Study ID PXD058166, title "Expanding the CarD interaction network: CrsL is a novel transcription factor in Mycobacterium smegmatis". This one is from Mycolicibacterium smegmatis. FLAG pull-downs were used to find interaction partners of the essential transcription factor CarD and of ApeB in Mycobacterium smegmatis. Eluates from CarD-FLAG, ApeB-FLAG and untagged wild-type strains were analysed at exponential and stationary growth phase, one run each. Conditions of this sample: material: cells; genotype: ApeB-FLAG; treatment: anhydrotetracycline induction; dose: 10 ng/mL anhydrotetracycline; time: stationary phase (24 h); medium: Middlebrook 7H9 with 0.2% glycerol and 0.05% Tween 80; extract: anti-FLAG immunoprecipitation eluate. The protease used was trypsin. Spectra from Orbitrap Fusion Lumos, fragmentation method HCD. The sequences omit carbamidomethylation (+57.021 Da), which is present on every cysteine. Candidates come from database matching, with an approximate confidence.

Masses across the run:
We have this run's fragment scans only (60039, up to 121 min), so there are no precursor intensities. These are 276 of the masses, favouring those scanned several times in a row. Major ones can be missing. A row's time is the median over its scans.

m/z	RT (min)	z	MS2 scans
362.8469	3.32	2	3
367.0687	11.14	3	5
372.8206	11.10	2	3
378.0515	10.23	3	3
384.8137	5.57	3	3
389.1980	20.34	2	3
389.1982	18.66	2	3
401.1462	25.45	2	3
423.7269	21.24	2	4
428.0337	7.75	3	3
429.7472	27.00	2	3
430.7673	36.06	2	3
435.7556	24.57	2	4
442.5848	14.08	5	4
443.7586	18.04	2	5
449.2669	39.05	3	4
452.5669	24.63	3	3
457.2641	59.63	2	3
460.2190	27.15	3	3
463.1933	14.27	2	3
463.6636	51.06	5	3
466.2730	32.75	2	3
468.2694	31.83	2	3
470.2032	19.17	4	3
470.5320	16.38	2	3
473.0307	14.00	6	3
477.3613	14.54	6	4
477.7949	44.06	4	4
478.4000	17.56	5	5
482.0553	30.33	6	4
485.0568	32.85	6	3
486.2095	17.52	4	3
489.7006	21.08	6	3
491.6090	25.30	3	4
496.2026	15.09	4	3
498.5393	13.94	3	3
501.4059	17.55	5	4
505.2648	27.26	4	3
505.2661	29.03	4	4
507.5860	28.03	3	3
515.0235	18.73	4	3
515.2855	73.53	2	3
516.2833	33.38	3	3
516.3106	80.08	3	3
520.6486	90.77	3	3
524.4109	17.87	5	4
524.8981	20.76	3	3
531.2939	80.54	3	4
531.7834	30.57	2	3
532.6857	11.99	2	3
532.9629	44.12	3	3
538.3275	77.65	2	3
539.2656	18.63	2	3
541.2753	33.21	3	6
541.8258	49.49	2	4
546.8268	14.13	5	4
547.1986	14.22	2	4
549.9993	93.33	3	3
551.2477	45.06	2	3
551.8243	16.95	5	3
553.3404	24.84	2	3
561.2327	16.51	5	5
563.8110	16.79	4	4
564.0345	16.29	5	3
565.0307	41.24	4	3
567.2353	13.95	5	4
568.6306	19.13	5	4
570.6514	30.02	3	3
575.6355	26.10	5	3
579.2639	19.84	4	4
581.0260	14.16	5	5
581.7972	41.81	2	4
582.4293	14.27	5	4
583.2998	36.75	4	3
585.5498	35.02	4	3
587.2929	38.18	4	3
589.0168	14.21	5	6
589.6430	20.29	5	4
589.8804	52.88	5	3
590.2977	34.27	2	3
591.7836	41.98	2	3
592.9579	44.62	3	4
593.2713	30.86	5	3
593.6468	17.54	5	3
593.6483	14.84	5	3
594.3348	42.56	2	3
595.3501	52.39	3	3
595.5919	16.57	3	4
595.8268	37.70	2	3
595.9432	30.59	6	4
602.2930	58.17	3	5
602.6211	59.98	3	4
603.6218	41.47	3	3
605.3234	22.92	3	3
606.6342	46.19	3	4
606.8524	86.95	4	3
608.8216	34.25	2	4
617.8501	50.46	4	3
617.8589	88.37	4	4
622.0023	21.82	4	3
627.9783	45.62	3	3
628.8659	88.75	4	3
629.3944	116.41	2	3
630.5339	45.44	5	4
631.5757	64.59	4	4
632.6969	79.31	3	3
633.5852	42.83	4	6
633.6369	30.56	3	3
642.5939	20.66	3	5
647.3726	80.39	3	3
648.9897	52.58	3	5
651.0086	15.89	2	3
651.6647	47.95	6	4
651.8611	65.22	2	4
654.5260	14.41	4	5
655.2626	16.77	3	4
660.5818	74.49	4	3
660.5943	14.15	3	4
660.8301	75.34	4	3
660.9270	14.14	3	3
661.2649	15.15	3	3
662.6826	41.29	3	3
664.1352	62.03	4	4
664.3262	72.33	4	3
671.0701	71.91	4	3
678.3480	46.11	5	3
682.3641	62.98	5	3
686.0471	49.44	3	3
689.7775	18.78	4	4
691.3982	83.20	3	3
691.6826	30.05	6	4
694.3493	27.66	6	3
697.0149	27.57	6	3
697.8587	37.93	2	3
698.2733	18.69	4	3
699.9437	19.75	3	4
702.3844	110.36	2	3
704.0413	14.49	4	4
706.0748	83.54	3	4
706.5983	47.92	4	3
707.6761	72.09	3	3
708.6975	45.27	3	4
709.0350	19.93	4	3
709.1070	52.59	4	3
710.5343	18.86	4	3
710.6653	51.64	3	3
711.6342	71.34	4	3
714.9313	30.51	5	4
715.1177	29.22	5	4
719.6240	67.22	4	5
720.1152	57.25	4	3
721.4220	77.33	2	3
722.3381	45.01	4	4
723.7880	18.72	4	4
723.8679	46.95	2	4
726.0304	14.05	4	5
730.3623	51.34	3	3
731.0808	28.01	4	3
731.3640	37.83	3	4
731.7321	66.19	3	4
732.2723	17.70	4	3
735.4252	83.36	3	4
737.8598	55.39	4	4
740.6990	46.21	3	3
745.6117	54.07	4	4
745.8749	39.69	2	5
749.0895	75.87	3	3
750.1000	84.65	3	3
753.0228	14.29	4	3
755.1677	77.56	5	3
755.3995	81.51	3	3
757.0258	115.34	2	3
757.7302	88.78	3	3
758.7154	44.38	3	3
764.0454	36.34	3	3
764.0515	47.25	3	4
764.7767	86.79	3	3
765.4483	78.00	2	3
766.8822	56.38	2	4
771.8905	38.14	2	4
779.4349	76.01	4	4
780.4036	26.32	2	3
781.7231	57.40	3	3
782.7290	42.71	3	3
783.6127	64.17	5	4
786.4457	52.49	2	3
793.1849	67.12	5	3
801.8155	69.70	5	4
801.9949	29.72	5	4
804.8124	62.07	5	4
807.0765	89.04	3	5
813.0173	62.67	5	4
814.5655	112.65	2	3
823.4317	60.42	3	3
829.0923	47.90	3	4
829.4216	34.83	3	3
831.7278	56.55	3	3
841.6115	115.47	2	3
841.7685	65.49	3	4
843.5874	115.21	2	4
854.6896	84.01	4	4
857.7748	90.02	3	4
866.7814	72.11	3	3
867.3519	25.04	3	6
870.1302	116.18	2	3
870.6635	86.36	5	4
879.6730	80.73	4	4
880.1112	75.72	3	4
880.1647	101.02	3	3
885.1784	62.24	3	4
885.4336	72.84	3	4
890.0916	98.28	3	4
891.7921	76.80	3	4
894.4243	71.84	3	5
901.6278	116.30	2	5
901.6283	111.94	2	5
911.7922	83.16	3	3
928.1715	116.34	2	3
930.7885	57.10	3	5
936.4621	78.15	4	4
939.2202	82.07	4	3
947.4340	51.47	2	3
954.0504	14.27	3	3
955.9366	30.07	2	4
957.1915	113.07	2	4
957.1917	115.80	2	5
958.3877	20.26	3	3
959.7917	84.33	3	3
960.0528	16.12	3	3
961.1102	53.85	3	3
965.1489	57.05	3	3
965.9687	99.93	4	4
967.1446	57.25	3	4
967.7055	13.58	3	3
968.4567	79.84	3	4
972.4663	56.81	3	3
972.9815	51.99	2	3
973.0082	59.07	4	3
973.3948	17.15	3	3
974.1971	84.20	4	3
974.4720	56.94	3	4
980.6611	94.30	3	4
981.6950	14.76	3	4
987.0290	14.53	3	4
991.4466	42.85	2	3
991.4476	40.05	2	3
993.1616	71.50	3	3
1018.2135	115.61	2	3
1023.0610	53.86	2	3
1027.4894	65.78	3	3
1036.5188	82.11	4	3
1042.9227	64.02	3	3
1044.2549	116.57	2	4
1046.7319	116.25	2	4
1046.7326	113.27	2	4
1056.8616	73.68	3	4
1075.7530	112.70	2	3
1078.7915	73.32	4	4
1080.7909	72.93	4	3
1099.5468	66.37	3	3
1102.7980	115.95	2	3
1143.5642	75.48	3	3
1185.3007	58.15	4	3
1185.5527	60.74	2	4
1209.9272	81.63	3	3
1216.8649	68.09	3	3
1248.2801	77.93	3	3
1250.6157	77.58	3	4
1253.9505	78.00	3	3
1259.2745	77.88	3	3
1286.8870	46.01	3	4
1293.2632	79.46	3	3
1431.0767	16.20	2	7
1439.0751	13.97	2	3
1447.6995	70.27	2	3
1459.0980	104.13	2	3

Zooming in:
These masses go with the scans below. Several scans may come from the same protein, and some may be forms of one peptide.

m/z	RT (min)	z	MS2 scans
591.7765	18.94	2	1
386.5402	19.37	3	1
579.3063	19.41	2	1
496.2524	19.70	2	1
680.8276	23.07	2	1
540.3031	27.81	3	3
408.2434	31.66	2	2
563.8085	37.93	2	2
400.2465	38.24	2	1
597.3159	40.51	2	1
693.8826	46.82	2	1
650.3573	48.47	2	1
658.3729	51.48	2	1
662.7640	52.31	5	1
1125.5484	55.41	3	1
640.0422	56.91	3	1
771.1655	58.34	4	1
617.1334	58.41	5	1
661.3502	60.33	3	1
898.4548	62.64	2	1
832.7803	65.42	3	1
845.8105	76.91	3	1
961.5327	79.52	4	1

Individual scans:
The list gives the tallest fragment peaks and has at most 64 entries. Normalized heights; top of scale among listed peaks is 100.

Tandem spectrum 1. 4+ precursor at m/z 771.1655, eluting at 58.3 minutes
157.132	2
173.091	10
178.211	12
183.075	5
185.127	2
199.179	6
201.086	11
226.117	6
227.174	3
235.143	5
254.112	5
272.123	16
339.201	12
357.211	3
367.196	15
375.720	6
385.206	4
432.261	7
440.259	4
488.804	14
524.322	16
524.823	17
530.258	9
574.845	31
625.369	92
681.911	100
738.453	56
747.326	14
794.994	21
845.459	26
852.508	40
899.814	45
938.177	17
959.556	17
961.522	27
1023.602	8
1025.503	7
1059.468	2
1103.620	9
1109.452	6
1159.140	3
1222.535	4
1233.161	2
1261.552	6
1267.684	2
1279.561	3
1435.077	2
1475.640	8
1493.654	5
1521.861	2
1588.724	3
Possible identities:
  EAALYAEQCKDVDIIITTALIPGRPAPR | high, 99%
Fragment assignments: 440.259 = y4, 375.720 = y7 2+, 432.261 = y8 2+, 488.804 = y9 2+, 524.322 = y10 2+, 574.845 = y11 2+, 625.369 = y12 2+, 681.911 = y13 2+, 738.453 = y14 2+, 794.994 = y15 2+, 852.508 = y16 2+, 959.556 = y18 2+, 1023.602 = y19 2+, 1103.620 = y20 2+, 1267.684 = y23 2+, 845.459 = y23 3+, 899.814 = y24 3+, 201.086 = b2, 272.123 = b3, 385.206 = b4, 1279.561 = b11, 1493.654 = b13, 747.326 = b13 2+, 1159.140 = y21-NH3 2+, 183.075 = b2-H2O, 254.112 = b3-H2O, 367.196 = b4-H2O, 530.258 = b5-H2O, 1261.552 = b11-H2O, 1475.640 = b13-H2O, 1588.724 = b14-H2O, 173.091 = a2, 357.211 = a4, 157.132 = internal-AL-CO, 185.127 = internal-AL, 199.179 = internal-II-CO, 227.174 = internal-II, 524.823 = y10 2+ isotope

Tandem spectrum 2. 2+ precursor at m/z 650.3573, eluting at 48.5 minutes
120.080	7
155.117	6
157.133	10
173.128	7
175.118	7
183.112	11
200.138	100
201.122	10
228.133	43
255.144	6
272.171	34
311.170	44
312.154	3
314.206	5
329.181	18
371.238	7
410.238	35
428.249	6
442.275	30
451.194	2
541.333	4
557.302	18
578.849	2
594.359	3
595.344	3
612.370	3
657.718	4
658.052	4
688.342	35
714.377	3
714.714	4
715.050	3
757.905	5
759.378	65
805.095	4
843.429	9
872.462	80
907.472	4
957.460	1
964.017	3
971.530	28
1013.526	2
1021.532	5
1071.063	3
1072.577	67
Possible identities:
  NITVLAMDAVPR | high, 99%
Fragment assignments: 175.118 = y1, 272.171 = y2, 371.238 = y3, 442.275 = y4, 557.302 = y5, 688.342 = y6, 759.378 = y7, 872.462 = y8, 971.530 = y9, 1072.577 = y10, 228.133 = b2, 329.181 = b3, 428.249 = b4, 541.333 = b5, 612.370 = b6, 255.144 = y2-NH3, 311.170 = b3-H2O, 312.154 = b3-NH3, 410.238 = b4-H2O, 594.359 = b6-H2O, 595.344 = b6-NH3, 200.138 = a2, 173.128 = internal-TV-CO, 183.112 = internal-TV-H2O, 201.122 = internal-TV, 314.206 = internal-ITV

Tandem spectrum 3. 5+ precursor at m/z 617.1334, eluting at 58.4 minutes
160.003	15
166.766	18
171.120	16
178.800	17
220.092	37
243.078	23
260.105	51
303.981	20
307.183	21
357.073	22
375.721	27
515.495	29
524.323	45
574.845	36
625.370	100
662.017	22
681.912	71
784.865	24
Same neutral mass as scan 1, in a different charge state and at about the same time. Recurring here: that scan's y7 2+, y10 2+, y11 2+, y12 2+ and y13 2+.
Possible identities:
  EAALYAEQCKDVDIIITTALIPGRPAPR | low, 60%
Fragment assignments: 375.721 = y7 2+, 524.323 = y10 2+, 574.845 = y11 2+, 625.370 = y12 2+, 681.912 = y13 2+

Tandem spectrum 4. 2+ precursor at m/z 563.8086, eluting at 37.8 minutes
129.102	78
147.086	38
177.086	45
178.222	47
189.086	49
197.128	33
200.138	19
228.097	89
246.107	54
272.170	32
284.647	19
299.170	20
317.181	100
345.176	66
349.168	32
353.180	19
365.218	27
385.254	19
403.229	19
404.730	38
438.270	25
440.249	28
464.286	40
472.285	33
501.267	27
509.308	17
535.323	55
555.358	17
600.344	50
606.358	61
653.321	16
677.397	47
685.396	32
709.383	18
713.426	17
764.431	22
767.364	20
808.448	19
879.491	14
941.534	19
Possible identities:
  STGVPAPVVAAAS | high, 99%
Fragment assignments: 177.086 = y2, 189.086 = b2, 246.107 = b3, 345.176 = b4, 709.383 = b8, 808.448 = b9, 879.491 = b10, 764.431 = y9-H2O, 228.097 = b3-H2O, 317.181 = a4, 365.218 = internal-VPAP, 438.270 = internal-PVVAA, 464.286 = internal-PAPVV, 509.308 = internal-PVVAAA, 535.323 = internal-PAPVVA
Likely interfering peptide: NICQACETLQSIPR (3+), giving 272.170 = y2, 385.254 = y3, 472.285 = y4, 600.344 = y5, 713.426 = y6

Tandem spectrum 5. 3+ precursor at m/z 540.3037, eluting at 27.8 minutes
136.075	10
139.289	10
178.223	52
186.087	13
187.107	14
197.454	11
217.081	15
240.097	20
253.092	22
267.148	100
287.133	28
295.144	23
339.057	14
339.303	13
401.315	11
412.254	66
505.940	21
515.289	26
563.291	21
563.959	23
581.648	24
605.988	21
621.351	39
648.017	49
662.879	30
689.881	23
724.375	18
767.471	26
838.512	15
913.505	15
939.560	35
Possible identities:
  FFTGQVTAAGKVPPAK | fairly high, 90%
Fragment assignments: 412.254 = y4, 767.471 = y8, 838.512 = y9, 939.560 = y10, 662.879 = y14 2+, 295.144 = b2, 267.148 = a2, 287.133 = internal-TGQ

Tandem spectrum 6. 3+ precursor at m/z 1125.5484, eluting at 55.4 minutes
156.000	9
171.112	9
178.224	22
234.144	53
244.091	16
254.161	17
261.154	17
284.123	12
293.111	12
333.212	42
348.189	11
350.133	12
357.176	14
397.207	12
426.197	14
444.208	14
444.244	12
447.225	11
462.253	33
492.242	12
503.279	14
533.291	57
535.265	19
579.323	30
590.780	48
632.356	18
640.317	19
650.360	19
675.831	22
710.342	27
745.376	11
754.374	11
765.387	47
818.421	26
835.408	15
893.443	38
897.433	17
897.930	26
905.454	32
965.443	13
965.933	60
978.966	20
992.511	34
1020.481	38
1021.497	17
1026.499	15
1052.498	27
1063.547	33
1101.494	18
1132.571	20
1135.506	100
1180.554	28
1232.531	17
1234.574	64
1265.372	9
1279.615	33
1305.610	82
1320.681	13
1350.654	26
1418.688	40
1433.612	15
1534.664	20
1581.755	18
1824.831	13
Possible identities:
  ATDPRPEVADQVASLGGEYLAVDDSGEVAEVSK | high, 99%
Fragment assignments: 234.144 = y2, 333.212 = y3, 462.253 = y4, 533.291 = y5, 632.356 = y6, 818.421 = y8, 905.454 = y9, 1020.481 = y10, 1135.506 = y11, 1234.574 = y12, 1305.610 = y13, 1418.688 = y14, 1581.755 = y15, 1824.831 = y18, 1052.498 = b10, 1180.554 = b11, 590.780 = b11 2+, 1279.615 = b12, 640.317 = b12 2+, 1350.654 = b13, 675.831 = b13 2+, 897.433 = b18 2+, 978.966 = b19 2+, 444.244 = y4-H2O, 710.342 = b14-H2O 2+, 1026.499 = b20-H2O 2+, 171.112 = internal-VA, 244.091 = internal-DQ, 254.161 = internal-PR, 293.111 = internal-EY, 348.189 = internal-YLA, 350.133 = internal-GEY, 357.176 = internal-LGGE, 397.207 = internal-PEVA, 579.323 = internal-PRPEV, 650.360 = internal-PRPEVA, 897.930 = b18 2+ isotope

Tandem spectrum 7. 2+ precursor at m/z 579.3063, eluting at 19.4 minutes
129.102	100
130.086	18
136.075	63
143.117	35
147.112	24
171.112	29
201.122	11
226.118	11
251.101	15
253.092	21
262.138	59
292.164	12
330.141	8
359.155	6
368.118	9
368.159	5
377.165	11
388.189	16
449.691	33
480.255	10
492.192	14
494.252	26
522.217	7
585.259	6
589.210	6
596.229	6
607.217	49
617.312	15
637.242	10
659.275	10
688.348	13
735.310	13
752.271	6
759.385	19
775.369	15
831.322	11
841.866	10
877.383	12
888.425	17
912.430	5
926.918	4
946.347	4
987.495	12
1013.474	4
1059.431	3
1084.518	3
Possible identities:
  AVVEAAHAFSR | high, 99%
Fragment assignments: 480.255 = y4, 617.312 = y5, 688.348 = y6, 759.385 = y7, 888.425 = y8, 987.495 = y9, 494.252 = y9 2+, 171.112 = b2, 143.117 = a2
Likely interfering peptide: VAGSM[Oxidation]VASGDMAHATHPNYPER (4+), giving 775.369 = y6, 912.430 = y7, 1013.474 = y8, 1084.518 = y9

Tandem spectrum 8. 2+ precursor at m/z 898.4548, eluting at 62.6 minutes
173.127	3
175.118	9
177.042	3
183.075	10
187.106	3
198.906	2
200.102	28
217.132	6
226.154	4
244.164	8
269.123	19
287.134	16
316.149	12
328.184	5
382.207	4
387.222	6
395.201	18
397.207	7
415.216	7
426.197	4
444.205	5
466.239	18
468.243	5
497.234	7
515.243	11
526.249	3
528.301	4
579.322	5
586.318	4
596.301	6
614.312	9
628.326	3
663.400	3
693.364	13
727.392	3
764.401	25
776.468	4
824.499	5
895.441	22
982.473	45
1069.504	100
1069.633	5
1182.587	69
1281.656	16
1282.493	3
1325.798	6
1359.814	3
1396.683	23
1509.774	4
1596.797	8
Possible identities:
  AQSLDVLSSMANIAGYR | high, 99%
Fragment assignments: 175.118 = y1, 395.201 = y3, 466.239 = y4, 579.322 = y5, 693.364 = y6, 764.401 = y7, 895.441 = y8, 982.473 = y9, 1069.504 = y10, 1182.587 = y11, 1281.656 = y12, 1396.683 = y13, 1509.774 = y14, 1596.797 = y15, 200.102 = b2, 287.134 = b3, 515.243 = b5, 614.312 = b6, 727.392 = b7, 526.249 = y10-H2O 2+, 183.075 = b2-NH3, 269.123 = b3-H2O, 382.207 = b4-H2O, 497.234 = b5-H2O, 596.301 = b6-H2O, 586.318 = a6, 316.149 = internal-SLD, 328.184 = internal-LDV, 387.222 = internal-VLSS, 415.216 = internal-SLDV, 444.205 = internal-QSLD

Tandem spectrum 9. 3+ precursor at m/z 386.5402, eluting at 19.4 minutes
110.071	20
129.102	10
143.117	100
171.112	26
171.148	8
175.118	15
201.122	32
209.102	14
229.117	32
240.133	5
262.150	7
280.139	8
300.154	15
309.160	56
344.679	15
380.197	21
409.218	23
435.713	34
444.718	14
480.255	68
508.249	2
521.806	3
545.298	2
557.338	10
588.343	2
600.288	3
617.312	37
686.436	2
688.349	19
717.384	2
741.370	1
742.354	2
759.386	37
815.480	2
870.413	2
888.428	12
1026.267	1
Same neutral mass as scan 7, in a different charge state and at about the same time. Shared peaks include scan 7's b2, y4, y5, y6, y7 and y8.
Possible identities:
  AVVEAAHAFSR | high, 99%
Fragment assignments: 175.118 = y1, 262.150 = y2, 409.218 = y3, 480.255 = y4, 617.312 = y5, 309.160 = y5 2+, 688.349 = y6, 344.679 = y6 2+, 759.386 = y7, 380.197 = y7 2+, 888.428 = y8, 444.718 = y8 2+, 171.112 = b2, 600.288 = y5-NH3, 300.154 = y5-H2O 2+, 741.370 = y7-H2O, 742.354 = y7-NH3, 870.413 = y8-H2O, 435.713 = y8-H2O 2+, 143.117 = a2, 201.122 = internal-VE-CO, 209.102 = internal-AH, 229.117 = internal-VE, 280.139 = internal-AAH, 110.071 = Imm-H

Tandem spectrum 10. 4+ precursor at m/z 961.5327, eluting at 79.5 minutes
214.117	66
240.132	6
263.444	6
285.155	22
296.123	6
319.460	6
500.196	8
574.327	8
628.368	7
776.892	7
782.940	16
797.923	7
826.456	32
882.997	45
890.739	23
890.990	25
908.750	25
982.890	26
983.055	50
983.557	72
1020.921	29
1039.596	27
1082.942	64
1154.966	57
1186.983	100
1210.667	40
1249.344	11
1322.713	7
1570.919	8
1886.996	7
Possible identities:
  VNAPSEGEIAALRDGATLISLISPALRPDLVEQLGTR | fairly high, 90%
Fragment assignments: 574.327 = y5, 782.940 = y14 2+, 826.456 = y15 2+, 882.997 = y16 2+, 983.055 = y18 2+, 1039.596 = y19 2+, 982.890 = y28 3+, 1186.983 = y34 3+, 1210.667 = y35 3+, 214.117 = b2, 285.155 = b3, 500.196 = internal-PSEGE, 983.557 = y18 2+ isotope

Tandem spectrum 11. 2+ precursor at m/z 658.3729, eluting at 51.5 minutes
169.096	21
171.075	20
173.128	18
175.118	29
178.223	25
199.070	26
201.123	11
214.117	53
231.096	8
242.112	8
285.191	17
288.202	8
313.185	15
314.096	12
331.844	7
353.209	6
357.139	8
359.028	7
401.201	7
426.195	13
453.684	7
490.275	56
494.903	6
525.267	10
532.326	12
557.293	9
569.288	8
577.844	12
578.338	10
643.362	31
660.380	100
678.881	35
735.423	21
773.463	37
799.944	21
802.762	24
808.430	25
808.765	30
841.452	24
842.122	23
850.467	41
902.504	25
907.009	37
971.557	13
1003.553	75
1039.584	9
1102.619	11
Possible identities:
  AAAVTELGLPAFR | high, 99%
Fragment assignments: 175.118 = y1, 490.275 = y4, 660.380 = y6, 773.463 = y7, 902.504 = y8, 1003.553 = y9, 1102.619 = y10, 214.117 = b3, 313.185 = b4, 525.267 = b6-H2O, 285.191 = a4, 169.096 = internal-PA, 173.128 = internal-VT-CO, 201.123 = internal-VT, 231.096 = internal-TE, 401.201 = internal-AVTE

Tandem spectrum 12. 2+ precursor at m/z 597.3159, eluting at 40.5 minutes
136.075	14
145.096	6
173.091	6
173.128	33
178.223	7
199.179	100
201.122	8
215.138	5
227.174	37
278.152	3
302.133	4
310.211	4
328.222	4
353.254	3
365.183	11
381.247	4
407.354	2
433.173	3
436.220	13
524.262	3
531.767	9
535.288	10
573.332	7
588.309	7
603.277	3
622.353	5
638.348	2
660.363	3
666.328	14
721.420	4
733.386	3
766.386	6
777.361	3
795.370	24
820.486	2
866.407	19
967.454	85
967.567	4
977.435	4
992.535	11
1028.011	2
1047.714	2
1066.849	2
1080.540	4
Possible identities:
  IITAEMVASMK | high, 99%
Fragment assignments: 278.152 = y2, 365.183 = y3, 436.220 = y4, 535.288 = y5, 666.328 = y6, 795.370 = y7, 866.407 = y8, 967.454 = y9, 1080.540 = y10, 227.174 = b2, 328.222 = b3, 777.361 = y7-H2O, 531.767 = y10-H2O 2+, 310.211 = b3-H2O, 381.247 = b4-H2O, 199.179 = a2, 588.309 = p-H2O 2+, 145.096 = internal-TA-CO, 173.091 = internal-TA, 215.138 = internal-IT, 302.133 = internal-TAE, 433.173 = internal-TAEM

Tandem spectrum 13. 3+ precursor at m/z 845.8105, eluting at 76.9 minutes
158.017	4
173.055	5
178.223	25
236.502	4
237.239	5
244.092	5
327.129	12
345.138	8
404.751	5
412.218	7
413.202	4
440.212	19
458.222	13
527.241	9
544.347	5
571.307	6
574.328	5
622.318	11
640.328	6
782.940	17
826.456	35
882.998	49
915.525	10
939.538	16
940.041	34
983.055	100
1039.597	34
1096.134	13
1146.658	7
Relative to scan 10, this peptide measures about 1307.69 Da lighter. Shared peaks include that scan's y5, y14 2+, y15 2+, y16 2+, y18 2+ and y19 2+.
Possible identities:
  DGATLISLISPALRPDLVEQLGTR | fairly high, 90%
Fragment assignments: 574.328 = y5, 915.525 = y8, 782.940 = y14 2+, 826.456 = y15 2+, 882.998 = y16 2+, 939.538 = y17 2+, 983.055 = y18 2+, 1039.597 = y19 2+, 1096.134 = y20 2+, 1146.658 = y21 2+, 173.055 = b2, 244.092 = b3, 345.138 = b4, 458.222 = b5, 571.307 = b6, 327.129 = b4-H2O, 440.212 = b5-H2O, 640.328 = b7-H2O, 940.041 = y17 2+ isotope

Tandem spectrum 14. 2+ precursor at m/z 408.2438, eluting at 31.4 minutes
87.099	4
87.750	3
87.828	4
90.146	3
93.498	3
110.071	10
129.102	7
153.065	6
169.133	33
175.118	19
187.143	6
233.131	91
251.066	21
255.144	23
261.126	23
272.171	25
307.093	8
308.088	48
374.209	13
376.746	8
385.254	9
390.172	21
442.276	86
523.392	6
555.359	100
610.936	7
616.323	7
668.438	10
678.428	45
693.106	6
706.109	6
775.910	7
Possible identities:
  M[Oxidation]IIGIPR | high, 98%
Fragment assignments: 175.118 = y1, 272.171 = y2, 385.254 = y3, 442.276 = y4, 555.359 = y5, 668.438 = y6, 261.126 = b2, 374.209 = b3, 255.144 = y2-NH3, 233.131 = a2

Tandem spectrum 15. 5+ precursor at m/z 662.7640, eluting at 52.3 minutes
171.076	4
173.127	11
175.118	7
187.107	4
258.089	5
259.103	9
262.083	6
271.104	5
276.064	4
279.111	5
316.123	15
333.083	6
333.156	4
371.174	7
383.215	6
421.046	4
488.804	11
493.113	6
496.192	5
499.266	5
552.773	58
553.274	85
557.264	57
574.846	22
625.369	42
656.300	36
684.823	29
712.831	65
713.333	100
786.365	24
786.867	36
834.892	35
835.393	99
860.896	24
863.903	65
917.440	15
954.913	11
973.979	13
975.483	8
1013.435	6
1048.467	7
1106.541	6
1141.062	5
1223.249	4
Possible identities:
  AREAALYAEQCKDVDIIITTALIPGRPAPR picked at isotope +1 | fairly high, 90%
Fragment assignments: 175.118 = y1, 488.804 = y9 2+, 574.846 = y11 2+, 625.369 = y12 2+, 975.483 = b9, 860.896 = b15 2+, 917.440 = b16 2+, 973.979 = b17 2+

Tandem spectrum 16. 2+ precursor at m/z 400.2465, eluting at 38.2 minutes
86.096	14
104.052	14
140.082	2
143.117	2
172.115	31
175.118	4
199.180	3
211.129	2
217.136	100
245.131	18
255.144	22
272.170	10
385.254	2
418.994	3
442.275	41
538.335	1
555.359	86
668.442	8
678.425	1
Compared with scan 14, the neutral mass is about 15.99 Da lighter. The peaks in common include that scan's y1, y2, y3, y4, y5 and y6. Moved by the same mass: scan 14's b2 to 245.131.
Possible identities:
  MIIGIPR | high, 98%
Fragment assignments: 175.118 = y1, 272.170 = y2, 385.254 = y3, 442.275 = y4, 555.359 = y5, 668.442 = y6, 245.131 = b2, 255.144 = y2-NH3, 538.335 = y5-NH3, 217.136 = a2, 86.096 = Imm-L/I, 104.052 = Imm-M

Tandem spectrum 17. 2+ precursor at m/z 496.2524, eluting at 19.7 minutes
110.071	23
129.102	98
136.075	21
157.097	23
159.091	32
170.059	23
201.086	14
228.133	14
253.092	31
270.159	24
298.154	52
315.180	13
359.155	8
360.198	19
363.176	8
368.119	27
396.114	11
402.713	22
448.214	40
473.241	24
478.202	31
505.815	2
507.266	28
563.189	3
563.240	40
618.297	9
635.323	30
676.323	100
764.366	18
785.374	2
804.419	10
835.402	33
Possible identities:
  GVAEQFGQR | high, 99%
Fragment assignments: 360.198 = y3, 507.266 = y4, 635.323 = y5, 764.366 = y6, 835.402 = y7, 157.097 = b2, 228.133 = b3, 618.297 = y5-NH3, 129.102 = a2
Likely interfering peptide: WKIDGSER (2+), giving 315.180 = b2, 448.214 = y4, 563.240 = y5, 676.323 = y6, 804.419 = y7

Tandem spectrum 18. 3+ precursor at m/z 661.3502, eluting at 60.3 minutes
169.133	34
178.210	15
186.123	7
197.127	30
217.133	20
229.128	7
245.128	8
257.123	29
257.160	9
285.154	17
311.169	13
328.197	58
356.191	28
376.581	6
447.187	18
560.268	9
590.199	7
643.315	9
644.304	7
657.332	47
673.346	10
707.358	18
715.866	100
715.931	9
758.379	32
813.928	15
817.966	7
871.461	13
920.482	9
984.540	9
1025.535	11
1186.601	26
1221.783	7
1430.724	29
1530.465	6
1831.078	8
Possible identities:
  AAGGVPVPFSDLLTPEFHK | high, 99%
Fragment assignments: 657.332 = y5, 758.379 = y6, 871.461 = y7, 984.540 = y8, 1186.601 = y10, 1430.724 = y12, 715.866 = y12 2+, 813.928 = y14 2+, 920.482 = y17 2+, 257.123 = b4, 356.191 = b5, 707.358 = y12-NH3 2+, 229.128 = a4, 328.197 = a5, 169.133 = internal-VP-CO, 197.127 = internal-VP, 217.133 = internal-PF-CO, 245.128 = internal-PF, 285.154 = internal-AGGV, 311.169 = internal-GGVP, 447.187 = internal-PFSD, 560.268 = internal-PFSDL

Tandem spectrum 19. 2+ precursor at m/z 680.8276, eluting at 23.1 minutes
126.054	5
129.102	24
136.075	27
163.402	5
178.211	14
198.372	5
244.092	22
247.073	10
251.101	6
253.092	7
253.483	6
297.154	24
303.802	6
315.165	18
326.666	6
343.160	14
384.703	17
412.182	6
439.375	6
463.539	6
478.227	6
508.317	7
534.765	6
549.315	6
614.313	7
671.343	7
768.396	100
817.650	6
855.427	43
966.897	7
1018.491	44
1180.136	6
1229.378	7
Possible identities:
  ADGVYSPGGGPVER | fairly high, 90%
Fragment assignments: 671.343 = y7, 768.396 = y8, 384.703 = y8 2+, 855.427 = y9, 1018.491 = y10, 244.092 = b3, 343.160 = b4, 315.165 = a4, 251.101 = internal-YS, 136.075 = Imm-Y

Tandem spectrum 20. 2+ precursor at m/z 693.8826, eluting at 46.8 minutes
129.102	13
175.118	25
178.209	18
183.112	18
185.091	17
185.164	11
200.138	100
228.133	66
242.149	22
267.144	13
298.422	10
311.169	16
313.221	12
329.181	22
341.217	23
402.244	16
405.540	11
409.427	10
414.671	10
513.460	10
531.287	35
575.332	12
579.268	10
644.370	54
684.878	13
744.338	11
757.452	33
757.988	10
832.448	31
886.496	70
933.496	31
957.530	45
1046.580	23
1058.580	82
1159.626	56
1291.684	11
Possible identities:
  NLTTAEILEQVR | high, 99%
Fragment assignments: 175.118 = y1, 402.244 = y3, 531.287 = y4, 644.370 = y5, 757.452 = y6, 886.496 = y7, 957.530 = y8, 1058.580 = y9, 1159.626 = y10, 228.133 = b2, 329.181 = b3, 311.169 = b3-H2O, 200.138 = a2, 684.878 = p-H2O 2+

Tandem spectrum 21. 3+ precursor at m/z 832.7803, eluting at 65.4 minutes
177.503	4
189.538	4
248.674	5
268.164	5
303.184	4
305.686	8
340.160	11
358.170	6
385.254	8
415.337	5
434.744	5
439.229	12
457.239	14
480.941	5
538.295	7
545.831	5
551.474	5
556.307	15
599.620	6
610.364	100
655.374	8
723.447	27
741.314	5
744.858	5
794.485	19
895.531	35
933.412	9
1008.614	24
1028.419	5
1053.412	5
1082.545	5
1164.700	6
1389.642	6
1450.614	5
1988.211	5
Possible identities:
  SAGAAVVVGTCPDFGVITAIPQPLR | high, 99%
Fragment assignments: 385.254 = y3, 610.364 = y5, 305.686 = y5 2+, 723.447 = y6, 794.485 = y7, 895.531 = y8, 1008.614 = y9, 1164.700 = y11, 358.170 = b5, 457.239 = b6, 556.307 = b7, 655.374 = b8, 1389.642 = b15, 545.831 = y10-NH3 2+, 340.160 = b5-H2O, 439.229 = b6-H2O, 538.295 = b7-H2O

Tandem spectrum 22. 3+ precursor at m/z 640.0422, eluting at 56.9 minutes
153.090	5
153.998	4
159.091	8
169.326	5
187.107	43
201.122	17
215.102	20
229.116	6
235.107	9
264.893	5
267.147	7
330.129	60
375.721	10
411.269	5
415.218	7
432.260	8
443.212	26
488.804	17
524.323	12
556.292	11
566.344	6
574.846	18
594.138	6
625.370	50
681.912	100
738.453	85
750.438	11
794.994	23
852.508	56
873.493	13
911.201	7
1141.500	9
Compared with scan 1, the neutral mass is about 1163.53 Da lighter. The peaks in common include scan 1's y9 2+, y10 2+, y11 2+, y12 2+, y13 2+, y14 2+, y15 2+ and y16 2+. Shifted by that mass: that scan's b13 to 330.129 (b3 here).
Possible identities:
  DVDIIITTALIPGRPAPR | high, 99%
Fragment assignments: 750.438 = y7, 375.721 = y7 2+, 432.260 = y8 2+, 488.804 = y9 2+, 524.323 = y10 2+, 574.846 = y11 2+, 625.370 = y12 2+, 681.912 = y13 2+, 738.453 = y14 2+, 794.994 = y15 2+, 852.508 = y16 2+, 215.102 = b2, 330.129 = b3, 443.212 = b4, 556.292 = b5, 187.107 = a2, 415.218 = a4, 201.122 = internal-DI-CO, 229.116 = internal-DI

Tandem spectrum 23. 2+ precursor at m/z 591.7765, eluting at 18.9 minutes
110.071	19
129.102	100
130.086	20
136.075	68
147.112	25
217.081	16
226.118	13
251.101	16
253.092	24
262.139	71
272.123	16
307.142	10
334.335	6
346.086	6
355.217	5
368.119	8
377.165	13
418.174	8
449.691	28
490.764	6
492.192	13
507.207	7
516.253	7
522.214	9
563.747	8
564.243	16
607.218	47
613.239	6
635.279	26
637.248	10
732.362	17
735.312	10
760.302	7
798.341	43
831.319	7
Possible identities:
  EAALYAEQCK | high, 99%
Fragment assignments: 147.112 = y1, 307.142 = y2, 564.243 = y4, 635.279 = y5, 798.341 = y6, 272.123 = b3, 129.102 = y1-H2O, 130.086 = y1-NH3, 418.174 = y3-NH3, 136.075 = Imm-Y

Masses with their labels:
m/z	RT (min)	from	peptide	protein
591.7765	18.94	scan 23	EAALYAEQCK	NAD(P) transhydrogenase subunit alpha (I7FCH0)
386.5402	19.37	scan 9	AVVEAAHAFSR	NAD(P) transhydrogenase subunit alpha (I7FCH0)
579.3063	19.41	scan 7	AVVEAAHAFSR	NAD(P) transhydrogenase subunit alpha (I7FCH0)
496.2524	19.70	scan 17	GVAEQFGQR	Lipolytic enzyme, G-D-S-L (I7G775)
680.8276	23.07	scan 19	ADGVYSPGGGPVER	Lipolytic enzyme, G-D-S-L (I7G775)
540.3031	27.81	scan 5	FFTGQVTAAGKVPPAK	NAD(P) transhydrogenase subunit alpha (I7FCH0)
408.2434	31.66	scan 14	M[Oxidation]IIGIPR	NAD(P) transhydrogenase subunit alpha (I7FCH0)
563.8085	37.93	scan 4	STGVPAPVVAAAS	Lipolytic enzyme, G-D-S-L (I7G775)
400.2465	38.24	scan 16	MIIGIPR	NAD(P) transhydrogenase subunit alpha (I7FCH0)
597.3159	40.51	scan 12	IITAEMVASMK	NAD(P) transhydrogenase subunit alpha (I7FCH0)
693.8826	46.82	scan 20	NLTTAEILEQVR	rlmN
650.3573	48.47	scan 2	NITVLAMDAVPR	NAD(P) transhydrogenase subunit alpha (I7FCH0)
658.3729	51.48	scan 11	AAAVTELGLPAFR	rlmN
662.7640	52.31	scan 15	AREAALYAEQCKDVDIIITTALIPGRPAPR picked at isotope +1	NAD(P) transhydrogenase subunit alpha (I7FCH0)
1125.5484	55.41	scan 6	ATDPRPEVADQVASLGGEYLAVDDSGEVAEVSK	NAD(P) transhydrogenase subunit alpha (I7FCH0)
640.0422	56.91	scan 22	DVDIIITTALIPGRPAPR	NAD(P) transhydrogenase subunit alpha (I7FCH0)
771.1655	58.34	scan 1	EAALYAEQCKDVDIIITTALIPGRPAPR	NAD(P) transhydrogenase subunit alpha (I7FCH0)
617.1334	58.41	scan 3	EAALYAEQCKDVDIIITTALIPGRPAPR (uncertain)	NAD(P) transhydrogenase subunit alpha (I7FCH0), if the peptide is right
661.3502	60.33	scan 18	AAGGVPVPFSDLLTPEFHK	Lipolytic enzyme, G-D-S-L (I7G775)
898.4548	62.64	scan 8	AQSLDVLSSMANIAGYR	NAD(P) transhydrogenase subunit alpha (I7FCH0)
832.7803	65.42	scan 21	SAGAAVVVGTCPDFGVITAIPQPLR	Lipolytic enzyme, G-D-S-L (I7G775)
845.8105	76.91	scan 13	DGATLISLISPALRPDLVEQLGTR	NAD(P) transhydrogenase subunit alpha (I7FCH0)
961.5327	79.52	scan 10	VNAPSEGEIAALRDGATLISLISPALRPDLVEQLGTR	NAD(P) transhydrogenase subunit alpha (I7FCH0)

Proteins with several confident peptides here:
- Scans 1, 2, 5, 6, 7, 8, 9, 10, 12, 13, 14, 15, 16, 22 and 23: 13 peptides of NAD(P) transhydrogenase subunit alpha (MSMEI_0106, I7FCH0). These scans cover residues 1-7, 72-120, 124-167, 193-225 and 238-278 of its 513 residues. Scan 3 may belong here too.
- Scans 4, 17, 18, 19 and 21: 5 peptides of Lipolytic enzyme, G-D-S-L (MSMEI_5133, I7G775). These scans cover residues 54-67, 105-113, 177-201, 221-239 and 305-317 of its 317 residues.
- Scans 11 and 20: 2 peptides of Probable dual-specificity RNA methyltransferase RlmN (rlmN, A0QVE4). These scans cover residues 28-40 and 143-154 of its 372 residues.